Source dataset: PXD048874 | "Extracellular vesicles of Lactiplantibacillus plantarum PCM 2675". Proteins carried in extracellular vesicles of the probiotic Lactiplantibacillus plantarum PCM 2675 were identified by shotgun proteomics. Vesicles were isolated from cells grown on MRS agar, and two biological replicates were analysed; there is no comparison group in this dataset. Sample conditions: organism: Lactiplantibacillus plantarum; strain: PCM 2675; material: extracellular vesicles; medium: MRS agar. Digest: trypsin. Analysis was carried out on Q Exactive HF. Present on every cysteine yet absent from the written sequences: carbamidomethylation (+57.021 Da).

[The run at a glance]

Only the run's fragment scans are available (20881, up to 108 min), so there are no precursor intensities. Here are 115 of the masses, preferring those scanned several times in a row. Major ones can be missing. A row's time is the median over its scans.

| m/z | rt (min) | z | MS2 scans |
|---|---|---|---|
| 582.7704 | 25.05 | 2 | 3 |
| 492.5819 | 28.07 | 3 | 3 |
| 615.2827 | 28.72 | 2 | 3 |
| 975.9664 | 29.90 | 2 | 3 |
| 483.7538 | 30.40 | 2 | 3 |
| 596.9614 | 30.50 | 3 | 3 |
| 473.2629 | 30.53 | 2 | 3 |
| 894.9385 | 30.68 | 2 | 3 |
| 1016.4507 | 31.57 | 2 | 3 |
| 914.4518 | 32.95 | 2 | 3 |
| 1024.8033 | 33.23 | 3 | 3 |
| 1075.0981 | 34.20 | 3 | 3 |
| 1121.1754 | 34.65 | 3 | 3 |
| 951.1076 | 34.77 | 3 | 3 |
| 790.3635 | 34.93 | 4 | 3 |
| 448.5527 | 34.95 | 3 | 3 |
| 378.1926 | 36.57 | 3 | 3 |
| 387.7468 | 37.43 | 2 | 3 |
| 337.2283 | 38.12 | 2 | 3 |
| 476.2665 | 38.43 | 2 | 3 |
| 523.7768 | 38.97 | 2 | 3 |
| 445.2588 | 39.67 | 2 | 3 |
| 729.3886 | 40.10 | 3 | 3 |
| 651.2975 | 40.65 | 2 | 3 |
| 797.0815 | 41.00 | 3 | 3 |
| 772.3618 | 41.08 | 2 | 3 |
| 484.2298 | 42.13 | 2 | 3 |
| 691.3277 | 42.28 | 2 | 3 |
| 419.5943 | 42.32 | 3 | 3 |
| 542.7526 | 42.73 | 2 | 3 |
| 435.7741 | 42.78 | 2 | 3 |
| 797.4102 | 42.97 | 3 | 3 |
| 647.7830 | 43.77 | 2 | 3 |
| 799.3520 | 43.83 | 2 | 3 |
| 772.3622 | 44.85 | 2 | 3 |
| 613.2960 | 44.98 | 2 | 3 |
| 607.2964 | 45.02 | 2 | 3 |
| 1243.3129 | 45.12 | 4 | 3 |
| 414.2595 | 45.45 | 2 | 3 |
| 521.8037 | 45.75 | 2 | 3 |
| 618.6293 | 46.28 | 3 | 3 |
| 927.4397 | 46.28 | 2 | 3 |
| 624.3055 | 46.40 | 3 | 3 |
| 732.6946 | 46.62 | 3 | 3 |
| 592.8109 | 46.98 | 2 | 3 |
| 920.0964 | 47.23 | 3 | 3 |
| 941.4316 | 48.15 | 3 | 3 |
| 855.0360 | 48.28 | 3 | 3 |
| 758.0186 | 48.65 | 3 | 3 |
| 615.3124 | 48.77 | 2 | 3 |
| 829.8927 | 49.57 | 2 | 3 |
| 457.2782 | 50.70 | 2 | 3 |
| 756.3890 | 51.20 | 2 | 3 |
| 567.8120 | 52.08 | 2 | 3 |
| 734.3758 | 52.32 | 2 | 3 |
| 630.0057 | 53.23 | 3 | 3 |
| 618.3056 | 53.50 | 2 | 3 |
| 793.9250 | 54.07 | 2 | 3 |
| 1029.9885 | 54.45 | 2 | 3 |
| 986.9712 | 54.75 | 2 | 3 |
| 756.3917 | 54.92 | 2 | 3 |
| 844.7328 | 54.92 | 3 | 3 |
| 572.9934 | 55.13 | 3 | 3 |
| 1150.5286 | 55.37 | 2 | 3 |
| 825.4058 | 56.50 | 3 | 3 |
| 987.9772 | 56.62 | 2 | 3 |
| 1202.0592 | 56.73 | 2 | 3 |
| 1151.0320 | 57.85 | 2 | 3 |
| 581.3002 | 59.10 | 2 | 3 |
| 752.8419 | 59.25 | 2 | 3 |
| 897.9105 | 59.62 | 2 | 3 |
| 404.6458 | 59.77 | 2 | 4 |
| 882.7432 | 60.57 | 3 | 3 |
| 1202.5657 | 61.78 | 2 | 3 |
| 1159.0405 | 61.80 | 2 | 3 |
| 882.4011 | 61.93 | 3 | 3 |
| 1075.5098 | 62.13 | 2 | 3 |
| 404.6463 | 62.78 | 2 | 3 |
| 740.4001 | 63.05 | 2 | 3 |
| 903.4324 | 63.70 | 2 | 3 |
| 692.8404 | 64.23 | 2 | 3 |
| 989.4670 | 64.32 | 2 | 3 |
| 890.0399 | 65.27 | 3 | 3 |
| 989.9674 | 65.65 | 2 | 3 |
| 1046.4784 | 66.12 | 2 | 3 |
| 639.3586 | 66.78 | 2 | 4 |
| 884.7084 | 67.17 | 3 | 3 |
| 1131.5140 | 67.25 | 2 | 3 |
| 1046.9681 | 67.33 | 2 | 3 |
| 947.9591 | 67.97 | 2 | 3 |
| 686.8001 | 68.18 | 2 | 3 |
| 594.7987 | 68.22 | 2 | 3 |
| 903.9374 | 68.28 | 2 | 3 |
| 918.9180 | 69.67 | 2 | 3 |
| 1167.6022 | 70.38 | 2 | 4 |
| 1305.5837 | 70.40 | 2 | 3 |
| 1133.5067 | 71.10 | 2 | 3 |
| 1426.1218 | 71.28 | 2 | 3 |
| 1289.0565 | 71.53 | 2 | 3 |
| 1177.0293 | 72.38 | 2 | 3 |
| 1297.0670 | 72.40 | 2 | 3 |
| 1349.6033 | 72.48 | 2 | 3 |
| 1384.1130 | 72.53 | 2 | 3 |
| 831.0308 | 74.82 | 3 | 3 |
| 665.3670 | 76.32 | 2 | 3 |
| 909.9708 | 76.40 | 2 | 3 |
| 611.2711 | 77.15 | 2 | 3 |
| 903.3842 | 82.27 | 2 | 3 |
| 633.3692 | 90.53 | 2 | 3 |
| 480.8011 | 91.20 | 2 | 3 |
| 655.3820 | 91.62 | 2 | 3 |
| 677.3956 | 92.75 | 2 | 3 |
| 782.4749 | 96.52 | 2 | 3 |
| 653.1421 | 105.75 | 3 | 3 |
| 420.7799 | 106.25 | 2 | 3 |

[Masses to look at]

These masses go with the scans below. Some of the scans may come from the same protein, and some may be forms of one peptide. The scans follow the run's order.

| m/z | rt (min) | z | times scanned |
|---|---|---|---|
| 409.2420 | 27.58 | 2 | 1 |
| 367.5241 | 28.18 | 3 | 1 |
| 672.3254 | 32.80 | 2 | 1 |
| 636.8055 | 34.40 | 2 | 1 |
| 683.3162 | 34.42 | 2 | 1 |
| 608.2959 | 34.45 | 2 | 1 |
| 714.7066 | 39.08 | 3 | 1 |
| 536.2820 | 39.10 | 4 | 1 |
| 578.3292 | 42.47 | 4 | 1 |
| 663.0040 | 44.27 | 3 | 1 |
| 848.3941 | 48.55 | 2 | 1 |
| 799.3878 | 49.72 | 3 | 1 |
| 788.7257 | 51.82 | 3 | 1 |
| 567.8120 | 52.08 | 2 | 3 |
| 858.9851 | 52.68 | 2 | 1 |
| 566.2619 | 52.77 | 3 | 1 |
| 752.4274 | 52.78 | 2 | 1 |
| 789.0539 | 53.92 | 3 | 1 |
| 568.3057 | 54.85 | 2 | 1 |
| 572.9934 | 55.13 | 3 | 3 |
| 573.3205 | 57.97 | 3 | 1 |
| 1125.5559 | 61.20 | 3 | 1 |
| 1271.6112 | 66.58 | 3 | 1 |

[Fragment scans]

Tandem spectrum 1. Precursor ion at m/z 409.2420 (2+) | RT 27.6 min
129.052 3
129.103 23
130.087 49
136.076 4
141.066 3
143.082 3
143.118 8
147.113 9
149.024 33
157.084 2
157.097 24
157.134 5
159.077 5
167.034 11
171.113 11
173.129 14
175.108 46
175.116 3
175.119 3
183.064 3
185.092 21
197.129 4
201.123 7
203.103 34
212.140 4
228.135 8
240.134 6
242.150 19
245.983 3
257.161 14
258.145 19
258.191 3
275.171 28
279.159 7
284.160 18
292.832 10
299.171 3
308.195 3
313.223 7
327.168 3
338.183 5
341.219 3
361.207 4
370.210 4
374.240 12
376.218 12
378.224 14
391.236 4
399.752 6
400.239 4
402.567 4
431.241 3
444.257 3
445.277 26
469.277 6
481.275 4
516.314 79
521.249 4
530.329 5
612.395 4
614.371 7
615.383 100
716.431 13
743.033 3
Best hit: TTVAAVQK 99%
Protein: Aggregation promoting factor (NAB2_0902, A0AAW3RHY4, Lactiplantibacillus plantarum)
Interpreted peaks:
* 615.383 = y6
* 516.314 = y5
* 130.087 = y1-NH3
* 175.108 = a2
* 203.103 = b2
* 275.171 = y2
* 445.277 = y4
* 129.103 = y1-H2O
* 185.092 = b2-H2O
* 242.150 = VAA internal
* 258.145 = y2-NH3
* 284.160 = b3-H2O
* 257.161 = y2-H2O
* 173.129 = TV-CO internal
* 716.431 = y7
* 374.240 = y3
* 171.113 = VA internal
* 147.113 = y1
* 143.118 = VA-CO internal
* 228.135 = VQ internal
* 201.123 = TV internal
* 400.239 = prec-H2O++
* 370.210 = AAVQ internal
* 308.195 = y6++
* 341.219 = VAAV internal
* 299.171 = AVQ internal
* 143.082 = AA internal

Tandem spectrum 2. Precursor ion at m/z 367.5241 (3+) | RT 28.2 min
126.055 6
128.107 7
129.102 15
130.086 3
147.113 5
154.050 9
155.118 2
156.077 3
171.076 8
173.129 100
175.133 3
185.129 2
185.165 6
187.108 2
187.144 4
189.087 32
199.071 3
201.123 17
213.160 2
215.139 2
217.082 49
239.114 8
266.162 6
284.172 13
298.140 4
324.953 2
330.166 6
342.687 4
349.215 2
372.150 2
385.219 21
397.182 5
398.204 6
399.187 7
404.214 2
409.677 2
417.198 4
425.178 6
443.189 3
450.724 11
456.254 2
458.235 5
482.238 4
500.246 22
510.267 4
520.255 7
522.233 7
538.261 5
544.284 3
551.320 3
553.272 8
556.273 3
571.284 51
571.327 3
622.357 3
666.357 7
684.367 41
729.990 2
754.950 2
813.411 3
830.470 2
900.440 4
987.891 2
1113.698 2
Best hit: TVSEIADTHK 99%
Protein: Aggregation promoting factor (NAB2_0902, A0AAW3RHY4, Lactiplantibacillus plantarum)
Interpreted peaks:
* 173.129 = a2
* 571.284 = y5
* 217.082 = SE internal
* 684.367 = y6
* 189.087 = SE-CO internal
* 500.246 = y4
* 385.219 = y3
* 201.123 = b2
* 129.102 = y1-H2O
* 284.172 = y2
* 450.724 = y8++
* 239.114 = TH internal
* 553.272 = y5-H2O
* 399.187 = b4-H2O
* 666.357 = y6-H2O
* 398.204 = y7-H2O++
* 330.166 = SEI internal
* 266.162 = y2-H2O
* 425.178 = ADTH internal
* 147.113 = y1
* 342.687 = y6++
* 417.198 = b4
* 482.238 = y4-H2O
* 900.440 = y8
* 130.086 = y1-NH3
* 813.411 = y7
* 199.071 = SE-H2O internal
* 185.129 = IA internal
* 187.108 = VS internal

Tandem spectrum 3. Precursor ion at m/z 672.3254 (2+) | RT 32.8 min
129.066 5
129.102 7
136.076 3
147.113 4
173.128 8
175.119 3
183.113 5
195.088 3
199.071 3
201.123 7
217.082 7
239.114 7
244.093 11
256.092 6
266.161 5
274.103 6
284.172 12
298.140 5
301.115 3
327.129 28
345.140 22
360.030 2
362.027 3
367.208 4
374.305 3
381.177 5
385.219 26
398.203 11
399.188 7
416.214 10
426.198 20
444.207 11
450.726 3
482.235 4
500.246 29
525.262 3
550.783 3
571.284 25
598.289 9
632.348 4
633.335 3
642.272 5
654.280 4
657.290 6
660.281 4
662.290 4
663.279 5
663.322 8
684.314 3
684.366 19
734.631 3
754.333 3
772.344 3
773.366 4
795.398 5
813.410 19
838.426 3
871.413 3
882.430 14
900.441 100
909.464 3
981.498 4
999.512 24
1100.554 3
Against scan 2, the neutral mass is about 243.09 Da heavier. Recurring here: scan 2's y2, y3, y4, y5, y6, y7, y8 and y8++. Moved by the same mass: that scan's b2 to 444.207 (b5 here), b4 to 660.281 (b7 here).
Best hit: AGDTVSEIADTHK 99%
Protein: Aggregation promoting factor (NAB2_0902, A0AAW3RHY4, Lactiplantibacillus plantarum)
Interpreted peaks:
* 900.441 = y8
* 500.246 = y4
* 327.129 = b4-H2O
* 385.219 = y3
* 571.284 = y5
* 999.512 = y9
* 345.140 = b4
* 426.198 = b5-H2O
* 684.366 = y6
* 813.410 = y7
* 882.430 = y8-H2O
* 284.172 = y2
* 244.093 = b3
* 398.203 = y7-H2O++
* 444.207 = b5
* 416.214 = a5
* 173.128 = TV-CO internal
* 663.322 = prec-H2O++
* 201.123 = TV internal
* 129.102 = y1-H2O
* 217.082 = DT internal
* 239.114 = TH internal
* 274.103 = GDT internal
* 256.092 = GDT-H2O internal
* 129.066 = b2
* 642.272 = b7-H2O
* 795.398 = y7-H2O
* 183.113 = TV-H2O internal
* 266.161 = y2-H2O
* 367.208 = y3-H2O
* 773.366 = b8
* 482.235 = y4-H2O
* 147.113 = y1
* 981.498 = y9-H2O
* 660.281 = b7
* 199.071 = DT-H2O internal
* 450.726 = y8++
* 1100.554 = y10
* 550.783 = y10++

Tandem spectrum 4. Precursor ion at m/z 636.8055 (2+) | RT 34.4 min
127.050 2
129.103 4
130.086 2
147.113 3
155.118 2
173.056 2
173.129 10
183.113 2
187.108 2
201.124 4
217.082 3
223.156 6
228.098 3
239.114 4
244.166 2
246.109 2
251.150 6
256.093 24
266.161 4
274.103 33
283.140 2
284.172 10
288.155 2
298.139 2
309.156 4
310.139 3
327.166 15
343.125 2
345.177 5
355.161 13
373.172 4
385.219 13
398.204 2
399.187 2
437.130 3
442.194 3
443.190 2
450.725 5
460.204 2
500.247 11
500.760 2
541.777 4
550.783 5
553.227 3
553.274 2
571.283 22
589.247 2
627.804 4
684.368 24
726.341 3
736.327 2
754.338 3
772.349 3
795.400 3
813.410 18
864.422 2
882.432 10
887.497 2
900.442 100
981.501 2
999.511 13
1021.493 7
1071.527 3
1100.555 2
Compared with scan 3, this peptide measures about 71.04 Da lighter. Recurring here: that scan's y5, y6, y7, y8, y8++, y9, y10 and y10++. Shifted by that mass: that scan's b3 to 173.056 (b2 here), b4 to 274.103 (b3 here), b5 to 373.172 (b4 here), b7 to 589.247 (b6 here).
Best hit: GDTVSEIADTHK 99%
Protein: Aggregation promoting factor (NAB2_0902, A0AAW3RHY4, Lactiplantibacillus plantarum)
Interpreted peaks:
* 900.442 = y8
* 274.103 = b3
* 256.093 = b3-H2O
* 684.368 = y6
* 571.283 = y5
* 813.410 = y7
* 999.511 = y9
* 385.219 = y3
* 355.161 = b4-H2O
* 500.247 = y4
* 173.129 = TV-CO internal
* 882.432 = y8-H2O
* 284.172 = y2
* 345.177 = a4
* 450.725 = y8++
* 550.783 = y10++
* 541.777 = y10-H2O++
* 129.103 = y1-H2O
* 201.124 = TV internal
* 266.161 = y2-H2O
* 627.804 = prec-H2O++
* 373.172 = b4
* 239.114 = TH internal
* 795.400 = y7-H2O
* 147.113 = y1
* 217.082 = DT internal
* 442.194 = b5-H2O
* 553.274 = y5-H2O
* 187.108 = VS internal
* 589.247 = b6
* 173.056 = b2
* 460.204 = b5
* 981.501 = y9-H2O
* 1100.555 = y10
* 246.109 = a3
* 288.155 = TVS internal
* 183.113 = TV-H2O internal
* 130.086 = y1-NH3
* 398.204 = y7-H2O++

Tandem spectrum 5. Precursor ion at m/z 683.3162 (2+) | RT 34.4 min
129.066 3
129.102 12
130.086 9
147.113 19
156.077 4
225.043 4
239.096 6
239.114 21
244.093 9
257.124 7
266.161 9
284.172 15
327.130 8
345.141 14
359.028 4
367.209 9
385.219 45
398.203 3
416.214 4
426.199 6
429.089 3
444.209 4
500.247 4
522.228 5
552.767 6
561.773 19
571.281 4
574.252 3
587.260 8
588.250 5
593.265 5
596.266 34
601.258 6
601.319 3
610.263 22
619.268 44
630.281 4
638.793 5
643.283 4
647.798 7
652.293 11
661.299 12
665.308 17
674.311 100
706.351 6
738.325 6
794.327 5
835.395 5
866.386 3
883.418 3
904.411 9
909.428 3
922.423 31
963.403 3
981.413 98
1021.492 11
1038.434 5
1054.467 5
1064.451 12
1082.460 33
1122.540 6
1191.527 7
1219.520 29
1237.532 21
Relative to scan 3, this peptide measures about 21.98 Da heavier. Recurring here: scan 3's b3, b4, b5, y1, y2, y3, y4 and y5. Moved by the same mass, divided by the ion's charge: scan 3's y7 to 835.395, y8 to 922.423, y9 to 1021.492, y10 to 1122.540, y10++ to 561.773.
Best hit: AGDTVSEIADTHK + a sodium ion in place of a proton (+21.982 Da) (site open) 90%
Protein: Aggregation promoting factor (NAB2_0902, A0AAW3RHY4, Lactiplantibacillus plantarum)
Interpreted peaks:
* 674.311 = prec-H2O++
* 981.413 = b10
* 385.219 = y3
* 1082.460 = b11
* 922.423 = y8
* 1219.520 = b12
* 610.263 = b12++
* 239.114 = TH internal
* 561.773 = y10++
* 147.113 = y1
* 284.172 = y2
* 345.141 = b4
* 129.102 = y1-H2O
* 1064.451 = b11-H2O
* 1021.492 = y9
* 904.411 = y8-H2O
* 367.209 = y3-H2O
* 266.161 = y2-H2O
* 130.086 = y1-NH3
* 244.093 = b3
* 327.130 = b4-H2O
* 647.798 = y12++
* 1191.527 = a12
* 426.199 = b5-H2O
* 552.767 = y10-H2O++
* 1122.540 = y10
* 601.258 = b12-H2O++
* 638.793 = y12-H2O++
* 835.395 = y7
* 1054.467 = a11
* 444.209 = b5
* 416.214 = a5
* 571.281 = y5
* 500.247 = y4
* 866.386 = b9
* 963.403 = b10-H2O
* 129.066 = b2

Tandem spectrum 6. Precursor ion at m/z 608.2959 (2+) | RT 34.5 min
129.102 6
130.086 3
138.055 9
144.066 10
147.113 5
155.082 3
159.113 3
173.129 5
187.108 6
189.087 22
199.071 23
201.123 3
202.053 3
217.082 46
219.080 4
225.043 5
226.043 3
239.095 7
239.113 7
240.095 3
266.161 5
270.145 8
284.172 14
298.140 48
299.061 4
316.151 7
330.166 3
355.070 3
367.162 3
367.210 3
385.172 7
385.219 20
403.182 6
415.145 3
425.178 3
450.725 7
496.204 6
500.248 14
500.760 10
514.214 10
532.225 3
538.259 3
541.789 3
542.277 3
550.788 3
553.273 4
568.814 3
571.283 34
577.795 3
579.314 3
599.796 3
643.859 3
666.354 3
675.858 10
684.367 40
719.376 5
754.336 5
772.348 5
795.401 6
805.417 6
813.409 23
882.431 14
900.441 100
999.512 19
Against scan 4, the neutral mass is about 57.02 Da lighter. The peaks in common include scan 4's y4, y5, y6, y7, y8, y8++, y9 and y10++. Moved by the same mass: that scan's b3 to 217.082 (b2 here), b4 to 316.151 (b3 here), b5 to 403.182 (b4 here), b6 to 532.225 (b5 here).
Best hit: DTVSEIADTHK 99%
Protein: Aggregation promoting factor (NAB2_0902, A0AAW3RHY4, Lactiplantibacillus plantarum)
Interpreted peaks:
* 900.441 = y8
* 298.140 = b3-H2O
* 217.082 = b2
* 684.367 = y6
* 571.283 = y5
* 199.071 = b2-H2O
* 813.409 = y7
* 189.087 = a2
* 385.219 = y3
* 999.512 = y9
* 882.431 = y8-H2O
* 284.172 = y2
* 500.248 = y4
* 514.214 = b5-H2O
* 316.151 = b3
* 450.725 = y8++
* 239.113 = TH internal
* 385.172 = b4-H2O
* 187.108 = VS internal
* 129.102 = y1-H2O
* 795.401 = y7-H2O
* 403.182 = b4
* 266.161 = y2-H2O
* 147.113 = y1
* 173.129 = TV-CO internal
* 553.273 = y5-H2O
* 367.210 = y3-H2O
* 330.166 = SEI internal
* 159.113 = VS-CO internal
* 532.225 = b5
* 550.788 = y10++
* 130.086 = y1-NH3
* 666.354 = y6-H2O
* 425.178 = ADTH internal
* 201.123 = TV internal

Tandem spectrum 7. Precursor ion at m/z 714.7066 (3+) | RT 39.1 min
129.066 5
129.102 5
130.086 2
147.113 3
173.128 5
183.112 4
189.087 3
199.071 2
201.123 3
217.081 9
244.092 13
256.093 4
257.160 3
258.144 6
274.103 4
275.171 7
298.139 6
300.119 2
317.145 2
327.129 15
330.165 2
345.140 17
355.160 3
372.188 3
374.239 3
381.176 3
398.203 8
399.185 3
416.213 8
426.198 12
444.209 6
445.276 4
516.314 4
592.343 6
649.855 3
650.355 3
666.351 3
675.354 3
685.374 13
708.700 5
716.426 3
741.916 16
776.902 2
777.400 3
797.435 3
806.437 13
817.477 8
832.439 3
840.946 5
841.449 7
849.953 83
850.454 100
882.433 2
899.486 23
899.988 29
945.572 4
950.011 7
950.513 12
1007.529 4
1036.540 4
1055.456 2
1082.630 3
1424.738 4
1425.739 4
Against scan 3, this peptide measures about 798.46 Da heavier. Shared peaks include that scan's b2, b3, b4, b5 and y1. Shifted by that mass, divided by the ion's charge: scan 3's y2 to 1082.630 (y10 here), y8++ to 849.953 (y16++ here), y10++ to 950.011 (y18++ here).
Best hit: AGDTVSEIADTHKTTVAAVQK 99%
Protein: Aggregation promoting factor (NAB2_0902, A0AAW3RHY4, Lactiplantibacillus plantarum)
Interpreted peaks:
* 850.454 = y16++ isotope
* 849.953 = y16++
* 899.988 = y17++ isotope
* 899.486 = y17++
* 345.140 = b4
* 741.916 = y14++
* 327.129 = b4-H2O
* 685.374 = y13++
* 806.437 = y15++
* 244.092 = b3
* 426.198 = b5-H2O
* 950.513 = y18++ isotope
* 217.081 = DT internal
* 817.477 = y8
* 416.213 = a5
* 841.449 = y16-H2O++ isotope
* 275.171 = y2
* 950.011 = y18++
* 592.343 = y11++
* 444.209 = b5
* 258.144 = y2-NH3
* 129.066 = b2
* 840.946 = y16-H2O++
* 173.128 = TV-CO internal
* 708.700 = prec-H2O+++
* 129.102 = y1-H2O
* 274.103 = GDT internal
* 516.314 = y5
* 945.572 = y9
* 1007.529 = y19++
* 445.276 = y4
* 256.093 = GDT-H2O internal
* 183.112 = TV-H2O internal
* 201.123 = TV internal
* 374.239 = y3
* 147.113 = y1
* 257.160 = y2-H2O
* 650.355 = y12++ isotope
* 797.435 = y15-H2O++
* 649.855 = y12++
* 189.087 = DT-CO internal
* 716.426 = y7
* 1082.630 = y10
* 330.165 = SEI internal
* 317.145 = a4
* 130.086 = y1-NH3
* 199.071 = DT-H2O internal

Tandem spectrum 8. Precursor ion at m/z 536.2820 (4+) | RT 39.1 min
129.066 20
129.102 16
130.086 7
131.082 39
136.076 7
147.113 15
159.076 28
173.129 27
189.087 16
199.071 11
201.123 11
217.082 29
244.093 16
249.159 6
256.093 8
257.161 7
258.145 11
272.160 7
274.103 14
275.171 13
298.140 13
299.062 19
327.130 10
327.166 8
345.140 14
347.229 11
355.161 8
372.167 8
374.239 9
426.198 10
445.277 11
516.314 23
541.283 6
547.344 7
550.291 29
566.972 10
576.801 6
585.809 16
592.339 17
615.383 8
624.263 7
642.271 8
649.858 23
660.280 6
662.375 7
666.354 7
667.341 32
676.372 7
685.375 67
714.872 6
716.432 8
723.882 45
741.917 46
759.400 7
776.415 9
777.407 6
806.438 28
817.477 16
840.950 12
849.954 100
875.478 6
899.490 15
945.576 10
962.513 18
The same neutral mass as scan 7, in a different charge state and at about the same time. Recurring here: that scan's y9, y11++, y12++, y13++, y14++, y15++, y16++ and y17++.
Best hit: AGDTVSEIADTHKTTVAAVQK 99%
Protein: Aggregation promoting factor (NAB2_0902, A0AAW3RHY4, Lactiplantibacillus plantarum)
Interpreted peaks:
* 849.954 = y16++
* 685.375 = y13++
* 741.917 = y14++
* 217.082 = DT internal
* 806.438 = y15++
* 173.129 = TV-CO internal
* 649.858 = y12++
* 516.314 = y5
* 129.066 = b2
* 592.339 = y11++
* 189.087 = DT-CO internal
* 244.093 = b3
* 817.477 = y8
* 129.102 = y1-H2O
* 147.113 = y1
* 899.490 = y17++
* 274.103 = GDT internal
* 345.140 = b4
* 275.171 = y2
* 840.950 = y16-H2O++
* 258.145 = y2-NH3
* 199.071 = DT-H2O internal
* 445.277 = y4
* 201.123 = TV internal
* 426.198 = b5-H2O
* 566.972 = y16+++
* 945.576 = y9
* 327.130 = b4-H2O
* 374.239 = y3
* 716.432 = y7
* 642.271 = b7-H2O
* 615.383 = y6
* 256.093 = GDT-H2O internal
* 676.372 = y13-H2O++
* 130.086 = y1-NH3
* 257.161 = y2-H2O
* 660.280 = b7
Another precursor seems to contribute: SALYAHSVNDTVTVK/3 at m/z 535.61, with b2 159.076, b3 272.160, y3 347.229, y5 547.344, y6 662.375, y7 776.415, y8 875.478, y9 962.513

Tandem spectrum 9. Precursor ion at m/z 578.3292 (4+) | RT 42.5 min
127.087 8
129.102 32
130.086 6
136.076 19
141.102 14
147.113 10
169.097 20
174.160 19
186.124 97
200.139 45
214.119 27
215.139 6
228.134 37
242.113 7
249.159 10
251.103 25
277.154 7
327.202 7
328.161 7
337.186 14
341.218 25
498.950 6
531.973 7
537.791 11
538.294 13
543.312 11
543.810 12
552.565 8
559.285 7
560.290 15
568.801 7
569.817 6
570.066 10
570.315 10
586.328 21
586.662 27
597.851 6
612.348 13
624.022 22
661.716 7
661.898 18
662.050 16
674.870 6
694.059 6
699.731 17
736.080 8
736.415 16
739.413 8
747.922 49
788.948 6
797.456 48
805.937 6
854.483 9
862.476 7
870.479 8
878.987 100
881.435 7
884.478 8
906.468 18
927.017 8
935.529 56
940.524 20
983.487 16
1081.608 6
Best hit: NVNLIYVGDKLQVNKHQTVK 99%
Protein: Aggregation promoting factor (NAB2_0902, A0AAW3RHY4, Lactiplantibacillus plantarum)
Interpreted peaks:
* 878.987 = y15++
* 186.124 = a2
* 935.529 = y16++
* 747.922 = y13++
* 797.456 = y14++
* 200.139 = NL-CO internal
* 228.134 = NL internal
* 129.102 = y1-H2O
* 214.119 = b2
* 586.662 = y15+++ isotope
* 341.218 = NLI internal
* 624.022 = y16+++
* 586.328 = y15+++
* 136.076 = Imm-Y
* 661.898 = y11++
* 699.731 = y18+++
* 662.050 = y17+++ isotope
* 612.348 = y5
* 147.113 = y1
* 249.159 = IY-CO internal
* 854.483 = y7
* 870.479 = y15-NH3++
* 927.017 = y16-NH3++
* 739.413 = y13-NH3++
* 531.973 = y14+++
* 328.161 = b3
* 277.154 = IY internal
* 661.716 = y17+++
* 327.202 = VNL internal
* 788.948 = y14-NH3++
* 130.086 = y1-NH3
* 498.950 = y13+++
* 1081.608 = y9
* 597.851 = y10++

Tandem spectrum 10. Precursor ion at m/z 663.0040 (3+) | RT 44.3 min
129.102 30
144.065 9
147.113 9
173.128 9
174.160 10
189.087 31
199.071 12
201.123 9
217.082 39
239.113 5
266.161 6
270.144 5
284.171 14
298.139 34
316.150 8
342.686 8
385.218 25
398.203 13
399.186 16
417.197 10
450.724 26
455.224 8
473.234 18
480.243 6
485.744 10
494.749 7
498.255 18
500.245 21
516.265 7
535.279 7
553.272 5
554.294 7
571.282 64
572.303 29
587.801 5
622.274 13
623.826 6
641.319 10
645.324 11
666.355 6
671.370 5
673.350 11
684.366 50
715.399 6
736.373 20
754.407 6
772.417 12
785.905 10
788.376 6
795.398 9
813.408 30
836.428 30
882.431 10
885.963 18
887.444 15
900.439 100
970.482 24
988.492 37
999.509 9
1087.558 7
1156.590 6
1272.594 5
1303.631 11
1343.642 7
Compared with scan 3, the neutral mass is about 643.35 Da heavier. The peaks in common include that scan's y3, y4, y5, y6, y7, y8, y8++ and y9. Moved by the same mass: scan 3's b2 to 772.417 (b8 here), b3 to 887.444 (b9 here), b4 to 988.492 (b10 here), b5 to 1087.558 (b11 here), b7 to 1303.631 (b13 here).
Best hit: DTVTVKAGDTVSEIADTHK 99%
Protein: Aggregation promoting factor (NAB2_0902, A0AAW3RHY4, Lactiplantibacillus plantarum)
Interpreted peaks:
* 900.439 = y8
* 571.282 = y5
* 684.366 = y6
* 217.082 = b2
* 988.492 = b10
* 298.139 = b3-H2O
* 189.087 = a2
* 836.428 = y16++
* 129.102 = y1-H2O
* 813.408 = y7
* 450.724 = y8++
* 385.218 = y3
* 970.482 = b10-H2O
* 500.245 = y4
* 736.373 = y14++
* 498.255 = b5-H2O
* 885.963 = y17++
* 399.186 = b4-H2O
* 887.444 = b9
* 284.171 = y2
* 398.203 = y7-H2O++
* 199.071 = b2-H2O
* 772.417 = b8
* 1303.631 = b13
* 417.197 = b4
* 485.744 = b10-H2O++
* 785.905 = y15++
* 882.431 = y8-H2O
* 795.398 = y7-H2O
* 147.113 = y1
* 999.509 = y9
* 201.123 = TV internal
* 173.128 = TV-CO internal
* 316.150 = b3
* 342.686 = y6++
* 516.265 = b5
* 494.749 = b10++
* 1087.558 = b11
* 535.279 = b11-H2O++
* 1343.642 = y13
* 1156.590 = b12-H2O
* 266.161 = y2-H2O
* 666.355 = y6-H2O
* 754.407 = b8-H2O
* 715.399 = b7
* 1272.594 = y12
* 239.113 = TH internal
* 553.272 = y5-H2O
* 587.801 = b12++

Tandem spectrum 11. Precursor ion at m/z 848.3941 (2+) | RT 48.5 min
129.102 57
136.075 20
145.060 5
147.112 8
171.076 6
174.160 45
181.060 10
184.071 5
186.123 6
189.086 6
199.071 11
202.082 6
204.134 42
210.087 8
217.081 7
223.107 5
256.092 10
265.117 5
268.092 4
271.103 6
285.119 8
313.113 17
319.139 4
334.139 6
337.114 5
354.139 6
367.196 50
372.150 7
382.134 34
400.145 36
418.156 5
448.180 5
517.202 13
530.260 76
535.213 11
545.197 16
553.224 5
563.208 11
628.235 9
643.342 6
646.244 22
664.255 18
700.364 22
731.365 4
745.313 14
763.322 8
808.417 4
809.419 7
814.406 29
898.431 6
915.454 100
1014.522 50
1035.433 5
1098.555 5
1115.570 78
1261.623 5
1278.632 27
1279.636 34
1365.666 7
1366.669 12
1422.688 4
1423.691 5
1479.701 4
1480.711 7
Best hit: ESGGSYTVTNGIYYGK 99%
Protein: Aggregation promoting factor (NAB2_0902, A0AAW3RHY4, Lactiplantibacillus plantarum)
Interpreted peaks:
* 915.454 = y8
* 1115.570 = y10
* 530.260 = y4
* 129.102 = y1-H2O
* 1014.522 = y9
* 367.196 = y3
* 204.134 = y2
* 400.145 = b5-H2O
* 1279.636 = y11 isotope
* 814.406 = y7
* 1278.632 = y11
* 700.364 = y6
* 136.075 = Imm-Y
* 664.255 = b7-H2O
* 313.113 = b4-H2O
* 1366.669 = y12 isotope
* 563.208 = b6-H2O
* 199.071 = b2-H2O
* 256.092 = b3-H2O
* 147.112 = y1
* 763.322 = b8-H2O
* 1365.666 = y12
* 1480.711 = y14 isotope
* 217.081 = b2
* 202.082 = SGG internal
* 189.086 = a2
* 186.123 = y2-H2O
* 643.342 = y5
* 898.431 = y8-NH3
* 265.117 = YT internal
* 1035.433 = b11-H2O
* 184.071 = SGG-H2O internal
* 1423.691 = y13 isotope
* 145.060 = SG internal
* 418.156 = b5
* 1479.701 = y14
* 1422.688 = y13

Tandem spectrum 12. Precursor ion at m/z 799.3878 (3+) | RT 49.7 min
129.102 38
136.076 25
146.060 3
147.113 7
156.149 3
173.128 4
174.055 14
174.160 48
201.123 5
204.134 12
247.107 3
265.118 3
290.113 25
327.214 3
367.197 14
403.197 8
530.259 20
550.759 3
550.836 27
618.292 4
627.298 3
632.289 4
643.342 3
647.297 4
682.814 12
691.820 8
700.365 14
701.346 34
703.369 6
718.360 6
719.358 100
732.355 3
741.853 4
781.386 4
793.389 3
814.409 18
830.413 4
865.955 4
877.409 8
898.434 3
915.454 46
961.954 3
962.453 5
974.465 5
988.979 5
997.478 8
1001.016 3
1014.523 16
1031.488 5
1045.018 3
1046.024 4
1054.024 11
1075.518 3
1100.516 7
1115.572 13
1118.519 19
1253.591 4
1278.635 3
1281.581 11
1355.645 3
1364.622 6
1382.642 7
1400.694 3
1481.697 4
Against scan 11, this peptide measures about 700.37 Da heavier. Recurring here: scan 11's y4, y5, y6, y7, y8, y9, y10 and y11. Moved by the same mass: that scan's b5 to 1118.519 (b11 here).
Best hit: AW(+31.99)IAARESGGSYTVTNGIYYGK 90%
Protein: Aggregation promoting factor (NAB2_0902, A0AAW3RHY4, Lactiplantibacillus plantarum)
Interpreted peaks:
* 915.454 = y8
* 129.102 = y1-H2O
* 136.076 = Imm-Y
* 290.113 = b2
* 530.259 = y4
* 1118.519 = b11
* 814.409 = y7
* 1014.523 = y9
* 700.365 = y6
* 367.197 = y3
* 1115.572 = y10
* 682.814 = b13-H2O++
* 204.134 = y2
* 1281.581 = b12
* 1054.024 = y20++
* 997.478 = y19++
* 691.820 = b13++
* 403.197 = b3
* 877.409 = b17++
* 147.113 = y1
* 1100.516 = b11-H2O
* 1382.642 = b13
* 1364.622 = b13-H2O
* 1031.488 = b10
* 974.465 = b9
* 962.453 = y18++ isotope
* 201.123 = TV internal
* 632.289 = b12-H2O++
* 173.128 = TV-CO internal
* 1481.697 = b14
* 830.413 = b7
* 1253.591 = a12
* 1045.018 = y20-H2O++
* 961.954 = y18++
* 265.118 = YT internal
* 793.389 = prec-H2O+++
* 1278.635 = y11
* 247.107 = YT-H2O internal
* 550.759 = b11-H2O++
* 643.342 = y5
* 898.434 = y8-NH3

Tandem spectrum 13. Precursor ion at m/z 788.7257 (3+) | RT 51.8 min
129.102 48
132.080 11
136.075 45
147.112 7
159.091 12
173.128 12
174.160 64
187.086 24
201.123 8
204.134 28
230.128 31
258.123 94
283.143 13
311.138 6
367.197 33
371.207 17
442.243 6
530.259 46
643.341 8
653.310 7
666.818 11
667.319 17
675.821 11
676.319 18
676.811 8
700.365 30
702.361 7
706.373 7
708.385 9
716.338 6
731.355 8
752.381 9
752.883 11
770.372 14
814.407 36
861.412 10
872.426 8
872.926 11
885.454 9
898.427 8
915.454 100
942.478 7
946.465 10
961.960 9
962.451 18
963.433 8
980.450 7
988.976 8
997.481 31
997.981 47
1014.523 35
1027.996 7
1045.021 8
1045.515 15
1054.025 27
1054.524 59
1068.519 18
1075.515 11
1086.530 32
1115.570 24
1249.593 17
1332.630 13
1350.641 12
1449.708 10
Against scan 12, the neutral mass is about 31.99 Da lighter. The peaks in common include that scan's y6, y7, y8, y9, y10, y18++, y19++ and y20++. Moved by the same mass: that scan's b2 to 258.123, b3 to 371.207, b9 to 942.478, b11 to 1086.530, b12 to 1249.593.
Best hit: AWIAARESGGSYTVTNGIYYGK 99%
Protein: Aggregation promoting factor (NAB2_0902, A0AAW3RHY4, Lactiplantibacillus plantarum)
Interpreted peaks:
* 915.454 = y8
* 258.123 = b2
* 1054.524 = y20++ isotope
* 129.102 = y1-H2O
* 997.981 = y19++ isotope
* 530.259 = y4
* 136.075 = Imm-Y
* 814.407 = y7
* 1014.523 = y9
* 367.197 = y3
* 1086.530 = b11
* 230.128 = a2
* 997.481 = y19++
* 700.365 = y6
* 204.134 = y2
* 1054.025 = y20++
* 1115.570 = y10
* 1068.519 = b11-H2O
* 1249.593 = b12
* 371.207 = b3
* 667.319 = b13-H2O++ isotope
* 1045.515 = y20-NH3++
* 1332.630 = b13-H2O
* 1350.641 = b13
* 173.128 = TV-CO internal
* 159.091 = Imm-W
* 675.821 = b13++
* 666.818 = b13-H2O++
* 1449.708 = b14
* 861.412 = b17++
* 885.454 = b8
* 961.960 = y18++
* 731.355 = y14-H2O++
* 898.427 = y8-NH3
* 988.976 = y19-NH3++
* 1045.021 = y20-H2O++
* 643.341 = y5
* 201.123 = TV internal
* 942.478 = b9
* 147.112 = y1
* 442.243 = b4

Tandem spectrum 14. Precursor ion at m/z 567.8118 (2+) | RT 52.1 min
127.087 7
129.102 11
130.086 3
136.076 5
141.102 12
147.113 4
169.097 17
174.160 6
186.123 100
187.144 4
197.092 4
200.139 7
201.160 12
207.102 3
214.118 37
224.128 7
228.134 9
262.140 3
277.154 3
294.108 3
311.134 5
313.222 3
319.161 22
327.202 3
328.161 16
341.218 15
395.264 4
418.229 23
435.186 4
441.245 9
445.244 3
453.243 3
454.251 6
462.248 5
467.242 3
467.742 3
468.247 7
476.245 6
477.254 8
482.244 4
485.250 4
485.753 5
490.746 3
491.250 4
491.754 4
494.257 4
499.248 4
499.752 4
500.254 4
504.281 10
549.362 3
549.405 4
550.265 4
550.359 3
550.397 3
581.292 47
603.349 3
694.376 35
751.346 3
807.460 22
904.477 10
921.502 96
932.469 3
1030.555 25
Against scan 9, this peptide measures about 1175.68 Da lighter. The peaks in common include that scan's b2, b3 and y1.
Best hit: NVNLIYVGDK 99%
Protein: Aggregation promoting factor (NAB2_0902, A0AAW3RHY4, Lactiplantibacillus plantarum)
Interpreted peaks:
* 186.123 = a2
* 921.502 = y8
* 581.292 = y5
* 214.118 = b2
* 694.376 = y6
* 418.229 = y4
* 319.161 = y3
* 807.460 = y7
* 328.161 = b3
* 341.218 = NLI internal
* 129.102 = y1-H2O
* 504.281 = NLIY internal
* 904.477 = y8-NH3
* 228.134 = NL internal
* 441.245 = b4
* 200.139 = NL-CO internal
* 136.076 = Imm-Y
* 311.134 = b3-NH3
* 147.113 = y1
* 435.186 = YVGD internal
* 197.092 = b2-NH3
* 277.154 = IY internal
* 262.140 = y2
* 130.086 = y1-NH3
* 327.202 = VNL internal

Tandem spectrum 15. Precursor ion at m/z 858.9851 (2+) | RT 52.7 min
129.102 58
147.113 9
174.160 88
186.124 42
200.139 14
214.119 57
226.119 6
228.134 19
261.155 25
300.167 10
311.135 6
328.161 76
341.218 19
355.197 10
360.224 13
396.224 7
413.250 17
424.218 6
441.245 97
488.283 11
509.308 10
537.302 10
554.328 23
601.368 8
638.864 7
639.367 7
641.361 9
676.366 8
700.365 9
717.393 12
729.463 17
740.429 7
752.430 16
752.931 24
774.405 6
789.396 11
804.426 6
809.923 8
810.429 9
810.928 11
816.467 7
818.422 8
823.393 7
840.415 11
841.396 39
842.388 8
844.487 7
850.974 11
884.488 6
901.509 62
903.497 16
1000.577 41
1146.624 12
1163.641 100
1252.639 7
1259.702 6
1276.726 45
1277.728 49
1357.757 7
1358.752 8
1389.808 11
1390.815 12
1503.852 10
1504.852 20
Relative to scan 14, the neutral mass is about 582.35 Da heavier. Shared peaks include that scan's b2, b3, b4 and y1. Moved by the same mass: scan 14's y2 to 844.487 (y7 here), y3 to 901.509 (y8 here), y4 to 1000.577 (y9 here), y5 to 1163.641 (y10 here), y6 to 1276.726 (y11 here).
Best hit: NVNLIYVGDKLQVNK 99%
Protein: Aggregation promoting factor (NAB2_0902, A0AAW3RHY4, Lactiplantibacillus plantarum)
Interpreted peaks:
* 1163.641 = y10
* 441.245 = b4
* 328.161 = b3
* 901.509 = y8
* 129.102 = y1-H2O
* 214.119 = b2
* 1277.728 = y11 isotope
* 1276.726 = y11
* 186.124 = a2
* 1000.577 = y9
* 261.155 = y2
* 752.931 = y13++ isotope
* 554.328 = b5
* 228.134 = NL internal
* 341.218 = NLI internal
* 413.250 = a4
* 729.463 = y6
* 752.430 = y13++
* 200.139 = NL-CO internal
* 360.224 = y3
* 1146.624 = y10-NH3
* 1390.815 = y12 isotope
* 717.393 = b6
* 1389.808 = y12
* 488.283 = y4
* 537.302 = b5-NH3
* 1503.852 = y13
* 300.167 = a3
* 147.113 = y1
* 700.365 = b6-NH3
* 1358.752 = b12 isotope
* 601.368 = y5
* 639.367 = y11++ isotope
* 638.864 = y11++
* 816.467 = b7
* 844.487 = y7
* 1357.757 = b12
* 1259.702 = y11-NH3
* 311.135 = b3-NH3
* 884.488 = y8-NH3
* 424.218 = b4-NH3

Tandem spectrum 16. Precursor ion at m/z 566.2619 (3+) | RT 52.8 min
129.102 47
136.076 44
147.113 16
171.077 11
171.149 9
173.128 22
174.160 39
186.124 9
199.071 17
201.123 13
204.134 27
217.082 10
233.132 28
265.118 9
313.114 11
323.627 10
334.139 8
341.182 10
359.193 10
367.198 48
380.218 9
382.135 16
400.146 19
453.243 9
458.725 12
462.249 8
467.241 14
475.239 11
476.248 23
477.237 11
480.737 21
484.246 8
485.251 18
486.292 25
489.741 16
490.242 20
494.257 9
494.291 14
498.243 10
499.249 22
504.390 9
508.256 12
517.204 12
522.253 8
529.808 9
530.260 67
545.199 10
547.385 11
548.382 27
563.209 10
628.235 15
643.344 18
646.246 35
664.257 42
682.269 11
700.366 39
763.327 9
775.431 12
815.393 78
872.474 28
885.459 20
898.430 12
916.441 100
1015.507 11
Compared with scan 11, this peptide measures about 0.99 Da heavier. Shared peaks include that scan's b2, y1, y2, y3, y4, y5 and y6. Shifted by that mass: scan 11's y7 to 815.393, y8 to 916.441, y9 to 1015.507.
Best hit: ESGGSYTVTN(+0.98)GIYYGK 99%
Protein: Aggregation promoting factor (NAB2_0902, A0AAW3RHY4, Lactiplantibacillus plantarum)
Interpreted peaks:
* 916.441 = y8
* 815.393 = y7
* 530.260 = y4
* 367.198 = y3
* 129.102 = y1-H2O
* 136.076 = Imm-Y
* 664.257 = b7-H2O
* 700.366 = y6
* 204.134 = y2
* 499.249 = y9-H2O++
* 173.128 = TV-CO internal
* 400.146 = b5-H2O
* 643.344 = y5
* 199.071 = b2-H2O
* 147.113 = y1
* 201.123 = TV internal
* 458.725 = y8++
* 508.256 = y9++
* 898.430 = y8-H2O
* 1015.507 = y9
* 682.269 = b7
* 313.114 = b4-H2O
* 217.082 = b2
* 563.209 = b6-H2O
* 186.124 = y2-H2O
* 265.118 = YT internal
* 763.327 = b8-H2O

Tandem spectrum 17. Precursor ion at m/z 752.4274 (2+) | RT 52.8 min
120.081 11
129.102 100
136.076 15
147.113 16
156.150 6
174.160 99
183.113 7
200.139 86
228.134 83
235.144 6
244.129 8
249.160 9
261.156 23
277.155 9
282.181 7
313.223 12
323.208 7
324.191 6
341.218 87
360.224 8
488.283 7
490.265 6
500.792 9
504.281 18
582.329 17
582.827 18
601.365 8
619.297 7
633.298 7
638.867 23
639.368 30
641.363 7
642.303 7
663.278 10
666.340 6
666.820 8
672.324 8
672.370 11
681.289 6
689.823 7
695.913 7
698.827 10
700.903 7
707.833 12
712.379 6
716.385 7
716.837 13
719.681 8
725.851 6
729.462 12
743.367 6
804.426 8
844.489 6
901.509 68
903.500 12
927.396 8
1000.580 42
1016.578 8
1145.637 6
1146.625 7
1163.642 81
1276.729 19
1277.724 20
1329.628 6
Compared with scan 15, the neutral mass is about 213.12 Da lighter. The peaks in common include scan 15's y5, y6, y7, y8, y9, y10, y11 and y11++. Moved by the same mass: that scan's b4 to 228.134 (b2 here), b5 to 341.218 (b3 here), b6 to 504.281 (b4 here).
Best hit: NLIYVGDKLQVNK 99%
Protein: Aggregation promoting factor (NAB2_0902, A0AAW3RHY4, Lactiplantibacillus plantarum)
Interpreted peaks:
* 129.102 = y1-H2O
* 341.218 = b3
* 200.139 = a2
* 228.134 = b2
* 1163.642 = y10
* 901.509 = y8
* 1000.580 = y9
* 639.368 = y11++ isotope
* 261.156 = y2
* 638.867 = y11++
* 1277.724 = y11 isotope
* 1276.729 = y11
* 582.827 = y10++ isotope
* 504.281 = b4
* 582.329 = y10++
* 147.113 = y1
* 136.076 = Imm-Y
* 729.462 = y6
* 903.500 = b8
* 313.223 = a3
* 500.792 = y9++
* 249.160 = IY-CO internal
* 277.155 = IY internal
* 1016.578 = b9
* 601.365 = y5
* 360.224 = y3
* 244.129 = y2-NH3
* 488.283 = y4
* 323.208 = b3-H2O
* 1146.625 = y10-NH3
* 844.489 = y7
* 324.191 = b3-NH3
* 1145.637 = y10-H2O

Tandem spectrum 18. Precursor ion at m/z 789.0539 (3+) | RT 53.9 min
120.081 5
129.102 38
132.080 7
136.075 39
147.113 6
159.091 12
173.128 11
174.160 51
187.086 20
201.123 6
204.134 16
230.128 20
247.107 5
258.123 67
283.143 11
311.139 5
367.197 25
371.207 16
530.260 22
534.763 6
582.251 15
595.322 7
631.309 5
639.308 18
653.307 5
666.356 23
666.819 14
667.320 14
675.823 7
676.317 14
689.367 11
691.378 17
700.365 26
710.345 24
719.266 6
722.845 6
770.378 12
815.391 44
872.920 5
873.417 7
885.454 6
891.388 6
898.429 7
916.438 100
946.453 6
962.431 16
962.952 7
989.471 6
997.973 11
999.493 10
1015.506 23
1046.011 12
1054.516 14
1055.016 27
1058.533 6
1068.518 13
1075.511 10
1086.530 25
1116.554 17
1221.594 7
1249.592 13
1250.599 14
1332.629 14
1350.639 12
Relative to scan 13, the neutral mass is about 0.98 Da heavier. The peaks in common include that scan's b12, b13, b13++, y1, y2, y3, y4 and y6. Shifted by that mass, divided by the ion's charge: that scan's y7 to 815.391, y8 to 916.438, y9 to 1015.506, y10 to 1116.554, y19++ to 997.973.
Best hit: AWIAARESGGSYTVTN(+0.98)GIYYGK 99%
Protein: Aggregation promoting factor (NAB2_0902, A0AAW3RHY4, Lactiplantibacillus plantarum)
Interpreted peaks:
* 916.438 = y8
* 258.123 = b2
* 815.391 = y7
* 136.075 = Imm-Y
* 129.102 = y1-H2O
* 1055.016 = y20++ isotope
* 700.365 = y6
* 367.197 = y3
* 1086.530 = b11
* 1015.506 = y9
* 530.260 = y4
* 230.128 = a2
* 1116.554 = y10
* 371.207 = b3
* 204.134 = y2
* 667.320 = b13-H2O++ isotope
* 1332.629 = b13-H2O
* 1054.516 = y20++
* 666.819 = b13-H2O++
* 1250.599 = b12 isotope
* 1249.592 = b12
* 1068.518 = b11-H2O
* 1046.011 = y20-NH3++
* 1350.639 = b13
* 159.091 = Imm-W
* 997.973 = y19++
* 173.128 = TV-CO internal
* 999.493 = b10
* 898.429 = y8-H2O
* 675.823 = b13++
* 1221.594 = a12
* 201.123 = TV internal
* 885.454 = b8
* 1058.533 = a11
* 534.763 = b11-H2O++
* 147.113 = y1
* 631.309 = y11-H2O++

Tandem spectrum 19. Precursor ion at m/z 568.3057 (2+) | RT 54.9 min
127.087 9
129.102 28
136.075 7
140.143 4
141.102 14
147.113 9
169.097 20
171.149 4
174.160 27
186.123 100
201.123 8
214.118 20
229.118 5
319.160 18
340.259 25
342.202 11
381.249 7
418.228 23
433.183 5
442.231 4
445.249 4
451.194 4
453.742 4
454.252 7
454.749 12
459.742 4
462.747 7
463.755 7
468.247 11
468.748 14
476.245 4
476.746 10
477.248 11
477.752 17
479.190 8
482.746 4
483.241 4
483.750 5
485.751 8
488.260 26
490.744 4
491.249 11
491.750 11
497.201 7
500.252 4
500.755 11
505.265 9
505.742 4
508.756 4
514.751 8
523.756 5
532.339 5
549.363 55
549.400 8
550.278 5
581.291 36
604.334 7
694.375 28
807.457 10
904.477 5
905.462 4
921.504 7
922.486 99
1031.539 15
Compared with scan 14, the neutral mass is about 0.99 Da heavier. The peaks in common include that scan's b2, y1, y3, y4, y5, y6 and y7. Moved by the same mass: scan 14's b4 to 442.231, y8 to 922.486.
Best hit: NVN(+0.98)LIYVGDK 99%
Protein: Aggregation promoting factor (NAB2_0902, A0AAW3RHY4, Lactiplantibacillus plantarum)
Interpreted peaks:
* 186.123 = a2
* 922.486 = y8
* 581.291 = y5
* 129.102 = y1-H2O
* 694.375 = y6
* 418.228 = y4
* 214.118 = b2
* 319.160 = y3
* 342.202 = N(+0.98)LI internal
* 807.457 = y7
* 505.265 = N(+0.98)LIY internal
* 147.113 = y1
* 201.123 = N(+0.98)L-CO internal
* 136.075 = Imm-Y
* 229.118 = N(+0.98)L internal
* 904.477 = y8-H2O
* 905.462 = y8-NH3
* 442.231 = b4

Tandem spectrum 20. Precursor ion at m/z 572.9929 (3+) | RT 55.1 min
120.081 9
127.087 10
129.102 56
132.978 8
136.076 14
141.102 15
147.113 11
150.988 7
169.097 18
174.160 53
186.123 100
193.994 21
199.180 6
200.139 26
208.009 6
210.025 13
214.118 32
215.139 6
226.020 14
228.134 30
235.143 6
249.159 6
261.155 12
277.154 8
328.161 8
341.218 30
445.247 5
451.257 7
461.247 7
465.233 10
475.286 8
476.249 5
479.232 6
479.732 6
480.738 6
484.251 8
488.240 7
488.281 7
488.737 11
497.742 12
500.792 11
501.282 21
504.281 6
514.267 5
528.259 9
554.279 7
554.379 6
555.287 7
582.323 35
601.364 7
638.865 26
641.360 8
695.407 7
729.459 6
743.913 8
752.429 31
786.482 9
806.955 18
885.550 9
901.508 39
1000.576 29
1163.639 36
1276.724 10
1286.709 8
Same neutral mass as scan 15, at another charge, but 2 min later. The peaks in common include scan 15's y5, y6, y8, y9, y10, y11, y11++ and y13++.
Best hit: NVNLIYVGDKLQVNK 99%
Protein: Aggregation promoting factor (NAB2_0902, A0AAW3RHY4, Lactiplantibacillus plantarum)
Interpreted peaks:
* 186.123 = a2
* 129.102 = y1-H2O
* 901.508 = y8
* 1163.639 = y10
* 582.323 = y10++
* 214.118 = b2
* 752.429 = y13++
* 341.218 = NLI internal
* 228.134 = NL internal
* 1000.576 = y9
* 200.139 = NL-CO internal
* 638.865 = y11++
* 136.076 = Imm-Y
* 261.155 = y2
* 500.792 = y9++
* 147.113 = y1
* 1276.724 = y11
* 328.161 = b3
* 743.913 = y13-NH3++
* 277.154 = IY internal
* 451.257 = y8++
* 695.407 = y12++
* 601.364 = y5
* 488.281 = y4
* 729.459 = y6
* 249.159 = IY-CO internal
* 504.281 = NLIY internal

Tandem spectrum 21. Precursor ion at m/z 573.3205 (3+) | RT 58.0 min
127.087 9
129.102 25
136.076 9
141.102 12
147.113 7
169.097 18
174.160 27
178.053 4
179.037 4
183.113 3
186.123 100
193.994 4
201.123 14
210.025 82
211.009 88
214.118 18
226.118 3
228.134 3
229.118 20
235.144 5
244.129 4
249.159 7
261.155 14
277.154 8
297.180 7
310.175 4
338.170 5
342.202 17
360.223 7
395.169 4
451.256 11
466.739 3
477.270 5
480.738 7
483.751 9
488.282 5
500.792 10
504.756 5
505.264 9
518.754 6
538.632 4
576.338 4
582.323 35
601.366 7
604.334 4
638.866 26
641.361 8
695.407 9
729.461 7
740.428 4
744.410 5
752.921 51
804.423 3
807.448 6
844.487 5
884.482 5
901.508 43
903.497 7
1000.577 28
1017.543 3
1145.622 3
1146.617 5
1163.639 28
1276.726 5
Compared with scan 20, the neutral mass is about 0.98 Da heavier. The peaks in common include scan 20's y8++, y9, y9++, y10, y10++, y11, y11++ and y12++. Shifted by that mass, divided by the ion's charge: scan 20's y13++ to 752.921.
Best hit: NVN(+0.98)LIYVGDKLQVNK 99%
Protein: Aggregation promoting factor (NAB2_0902, A0AAW3RHY4, Lactiplantibacillus plantarum)
Interpreted peaks:
* 186.123 = a2
* 752.921 = y13++
* 901.508 = y8
* 582.323 = y10++
* 1163.639 = y10
* 1000.577 = y9
* 638.866 = y11++
* 129.102 = y1-H2O
* 229.118 = N(+0.98)L internal
* 214.118 = b2
* 342.202 = N(+0.98)LI internal
* 261.155 = y2
* 201.123 = N(+0.98)L-CO internal
* 451.256 = y8++
* 500.792 = y9++
* 695.407 = y12++
* 505.264 = N(+0.98)LIY internal
* 136.076 = Imm-Y
* 277.154 = IY internal
* 147.113 = y1
* 729.461 = y6
* 601.366 = y5
* 360.223 = y3
* 249.159 = IY-CO internal
* 744.410 = y13-NH3++
* 1146.617 = y10-NH3
* 844.487 = y7
* 488.282 = y4
* 884.482 = y8-NH3
* 1276.726 = y11
* 244.129 = y2-NH3
* 228.134 = QV internal
* 1145.622 = y10-H2O

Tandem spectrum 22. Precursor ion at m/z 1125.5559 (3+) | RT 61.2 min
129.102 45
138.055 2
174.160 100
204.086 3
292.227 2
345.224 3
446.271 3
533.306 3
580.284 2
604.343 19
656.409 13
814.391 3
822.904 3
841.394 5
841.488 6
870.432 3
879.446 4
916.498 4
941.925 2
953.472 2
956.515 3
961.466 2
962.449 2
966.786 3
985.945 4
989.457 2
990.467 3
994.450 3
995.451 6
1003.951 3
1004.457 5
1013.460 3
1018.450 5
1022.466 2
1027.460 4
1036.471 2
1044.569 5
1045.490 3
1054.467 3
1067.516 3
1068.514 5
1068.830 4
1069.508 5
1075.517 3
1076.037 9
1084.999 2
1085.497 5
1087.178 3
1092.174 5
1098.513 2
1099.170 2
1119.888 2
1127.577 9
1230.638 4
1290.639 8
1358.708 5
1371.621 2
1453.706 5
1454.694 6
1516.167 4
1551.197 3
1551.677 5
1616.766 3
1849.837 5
Best hit: unknown

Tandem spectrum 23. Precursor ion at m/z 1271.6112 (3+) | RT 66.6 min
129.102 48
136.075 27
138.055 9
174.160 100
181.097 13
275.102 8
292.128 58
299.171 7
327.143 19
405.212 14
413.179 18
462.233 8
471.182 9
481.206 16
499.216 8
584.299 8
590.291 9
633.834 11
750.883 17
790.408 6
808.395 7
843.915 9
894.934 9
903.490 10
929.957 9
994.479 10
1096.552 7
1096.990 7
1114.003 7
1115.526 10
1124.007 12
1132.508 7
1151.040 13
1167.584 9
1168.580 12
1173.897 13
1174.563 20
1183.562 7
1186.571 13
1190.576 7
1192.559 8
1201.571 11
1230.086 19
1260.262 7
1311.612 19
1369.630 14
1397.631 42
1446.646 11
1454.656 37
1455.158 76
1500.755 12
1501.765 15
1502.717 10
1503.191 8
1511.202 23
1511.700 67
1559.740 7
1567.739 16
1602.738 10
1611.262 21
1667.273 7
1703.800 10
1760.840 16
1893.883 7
Best hit: YQLGQSLLNGDYSAANQEATADAYVAGRYGSWTAAK at M+2 99%
Protein: Aggregation promoting factor (NAB2_0902, A0AAW3RHY4, Lactiplantibacillus plantarum)
Interpreted peaks:
* 1455.158 = y28++ isotope
* 1511.700 = y29++ isotope
* 292.128 = b2
* 129.102 = y1-H2O
* 1397.631 = y27++
* 1454.656 = y28++
* 136.075 = Imm-Y
* 1511.202 = y29++
* 1611.262 = y31++
* 1311.612 = y25++
* 1230.086 = y24++
* 750.883 = y14++
* 1567.739 = y30++
* 1501.765 = y14 isotope
* 405.212 = b3
* 1173.897 = y34+++
* 1186.571 = y23++
* 1151.040 = y22++
* 1168.580 = y11 isotope
* 1500.755 = y14
* 633.834 = y12++
* 1115.526 = y21++
* 903.490 = b8
* 1602.738 = y31-NH3++
* 994.479 = y19++
* 1703.800 = y33++
* 843.915 = y16++
* 929.957 = y18++
* 1167.584 = y11
* 590.291 = b5
* 275.102 = b2-NH3
* 462.233 = b4
* 584.299 = y11++
* 1096.552 = y10
* 808.395 = y15++
* 299.171 = QLG internal
* 790.408 = b7

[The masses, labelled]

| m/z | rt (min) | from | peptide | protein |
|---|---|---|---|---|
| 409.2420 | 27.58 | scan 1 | TTVAAVQK | Aggregation promoting factor (A0AAW3RHY4) |
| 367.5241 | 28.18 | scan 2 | TVSEIADTHK | Aggregation promoting factor (A0AAW3RHY4) |
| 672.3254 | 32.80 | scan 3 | AGDTVSEIADTHK | Aggregation promoting factor (A0AAW3RHY4) |
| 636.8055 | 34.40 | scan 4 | GDTVSEIADTHK | Aggregation promoting factor (A0AAW3RHY4) |
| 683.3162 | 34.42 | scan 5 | AGDTVSEIADTHK with a sodium ion in place of a proton (+21.982 Da) (unlocalised) | Aggregation promoting factor (A0AAW3RHY4) |
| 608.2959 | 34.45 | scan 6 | DTVSEIADTHK | Aggregation promoting factor (A0AAW3RHY4) |
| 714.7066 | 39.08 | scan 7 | AGDTVSEIADTHKTTVAAVQK | Aggregation promoting factor (A0AAW3RHY4) |
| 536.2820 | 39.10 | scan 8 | AGDTVSEIADTHKTTVAAVQK | Aggregation promoting factor (A0AAW3RHY4) |
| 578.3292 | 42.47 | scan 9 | NVNLIYVGDKLQVNKHQTVK | Aggregation promoting factor (A0AAW3RHY4) |
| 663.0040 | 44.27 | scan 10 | DTVTVKAGDTVSEIADTHK | Aggregation promoting factor (A0AAW3RHY4) |
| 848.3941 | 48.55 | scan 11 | ESGGSYTVTNGIYYGK | Aggregation promoting factor (A0AAW3RHY4) |
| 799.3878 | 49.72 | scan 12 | AW(+31.99)IAARESGGSYTVTNGIYYGK | Aggregation promoting factor (A0AAW3RHY4) |
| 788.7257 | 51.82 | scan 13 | AWIAARESGGSYTVTNGIYYGK | Aggregation promoting factor (A0AAW3RHY4) |
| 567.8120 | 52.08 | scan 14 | NVNLIYVGDK | Aggregation promoting factor (A0AAW3RHY4) |
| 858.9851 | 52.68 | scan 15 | NVNLIYVGDKLQVNK | Aggregation promoting factor (A0AAW3RHY4) |
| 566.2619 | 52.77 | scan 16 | ESGGSYTVTN(+0.98)GIYYGK | Aggregation promoting factor (A0AAW3RHY4) |
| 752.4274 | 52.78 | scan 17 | NLIYVGDKLQVNK | Aggregation promoting factor (A0AAW3RHY4) |
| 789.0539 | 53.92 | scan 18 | AWIAARESGGSYTVTN(+0.98)GIYYGK | Aggregation promoting factor (A0AAW3RHY4) |
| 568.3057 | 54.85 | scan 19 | NVN(+0.98)LIYVGDK | Aggregation promoting factor (A0AAW3RHY4) |
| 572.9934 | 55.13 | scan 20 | NVNLIYVGDKLQVNK | Aggregation promoting factor (A0AAW3RHY4) |
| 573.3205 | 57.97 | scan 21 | NVN(+0.98)LIYVGDKLQVNK | Aggregation promoting factor (A0AAW3RHY4) |
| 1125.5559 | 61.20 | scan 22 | no label | - |
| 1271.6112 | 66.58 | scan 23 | YQLGQSLLNGDYSAANQEATADAYVAGRYGSWTAAK at M+2 | Aggregation promoting factor (A0AAW3RHY4) |

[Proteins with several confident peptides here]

- Scans 1, 2, 3, 4, 5, 6, 7, 8, 9, 10, 11, 12, 13, 14, 15, 16, 17, 18, 19, 20, 21 and 23: 14 peptides of Aggregation promoting factor (NAB2_0902, A0AAW3RHY4, Lactiplantibacillus plantarum). These scans cover residues 27-53, 59-78 and 288-345 of its 354 residues.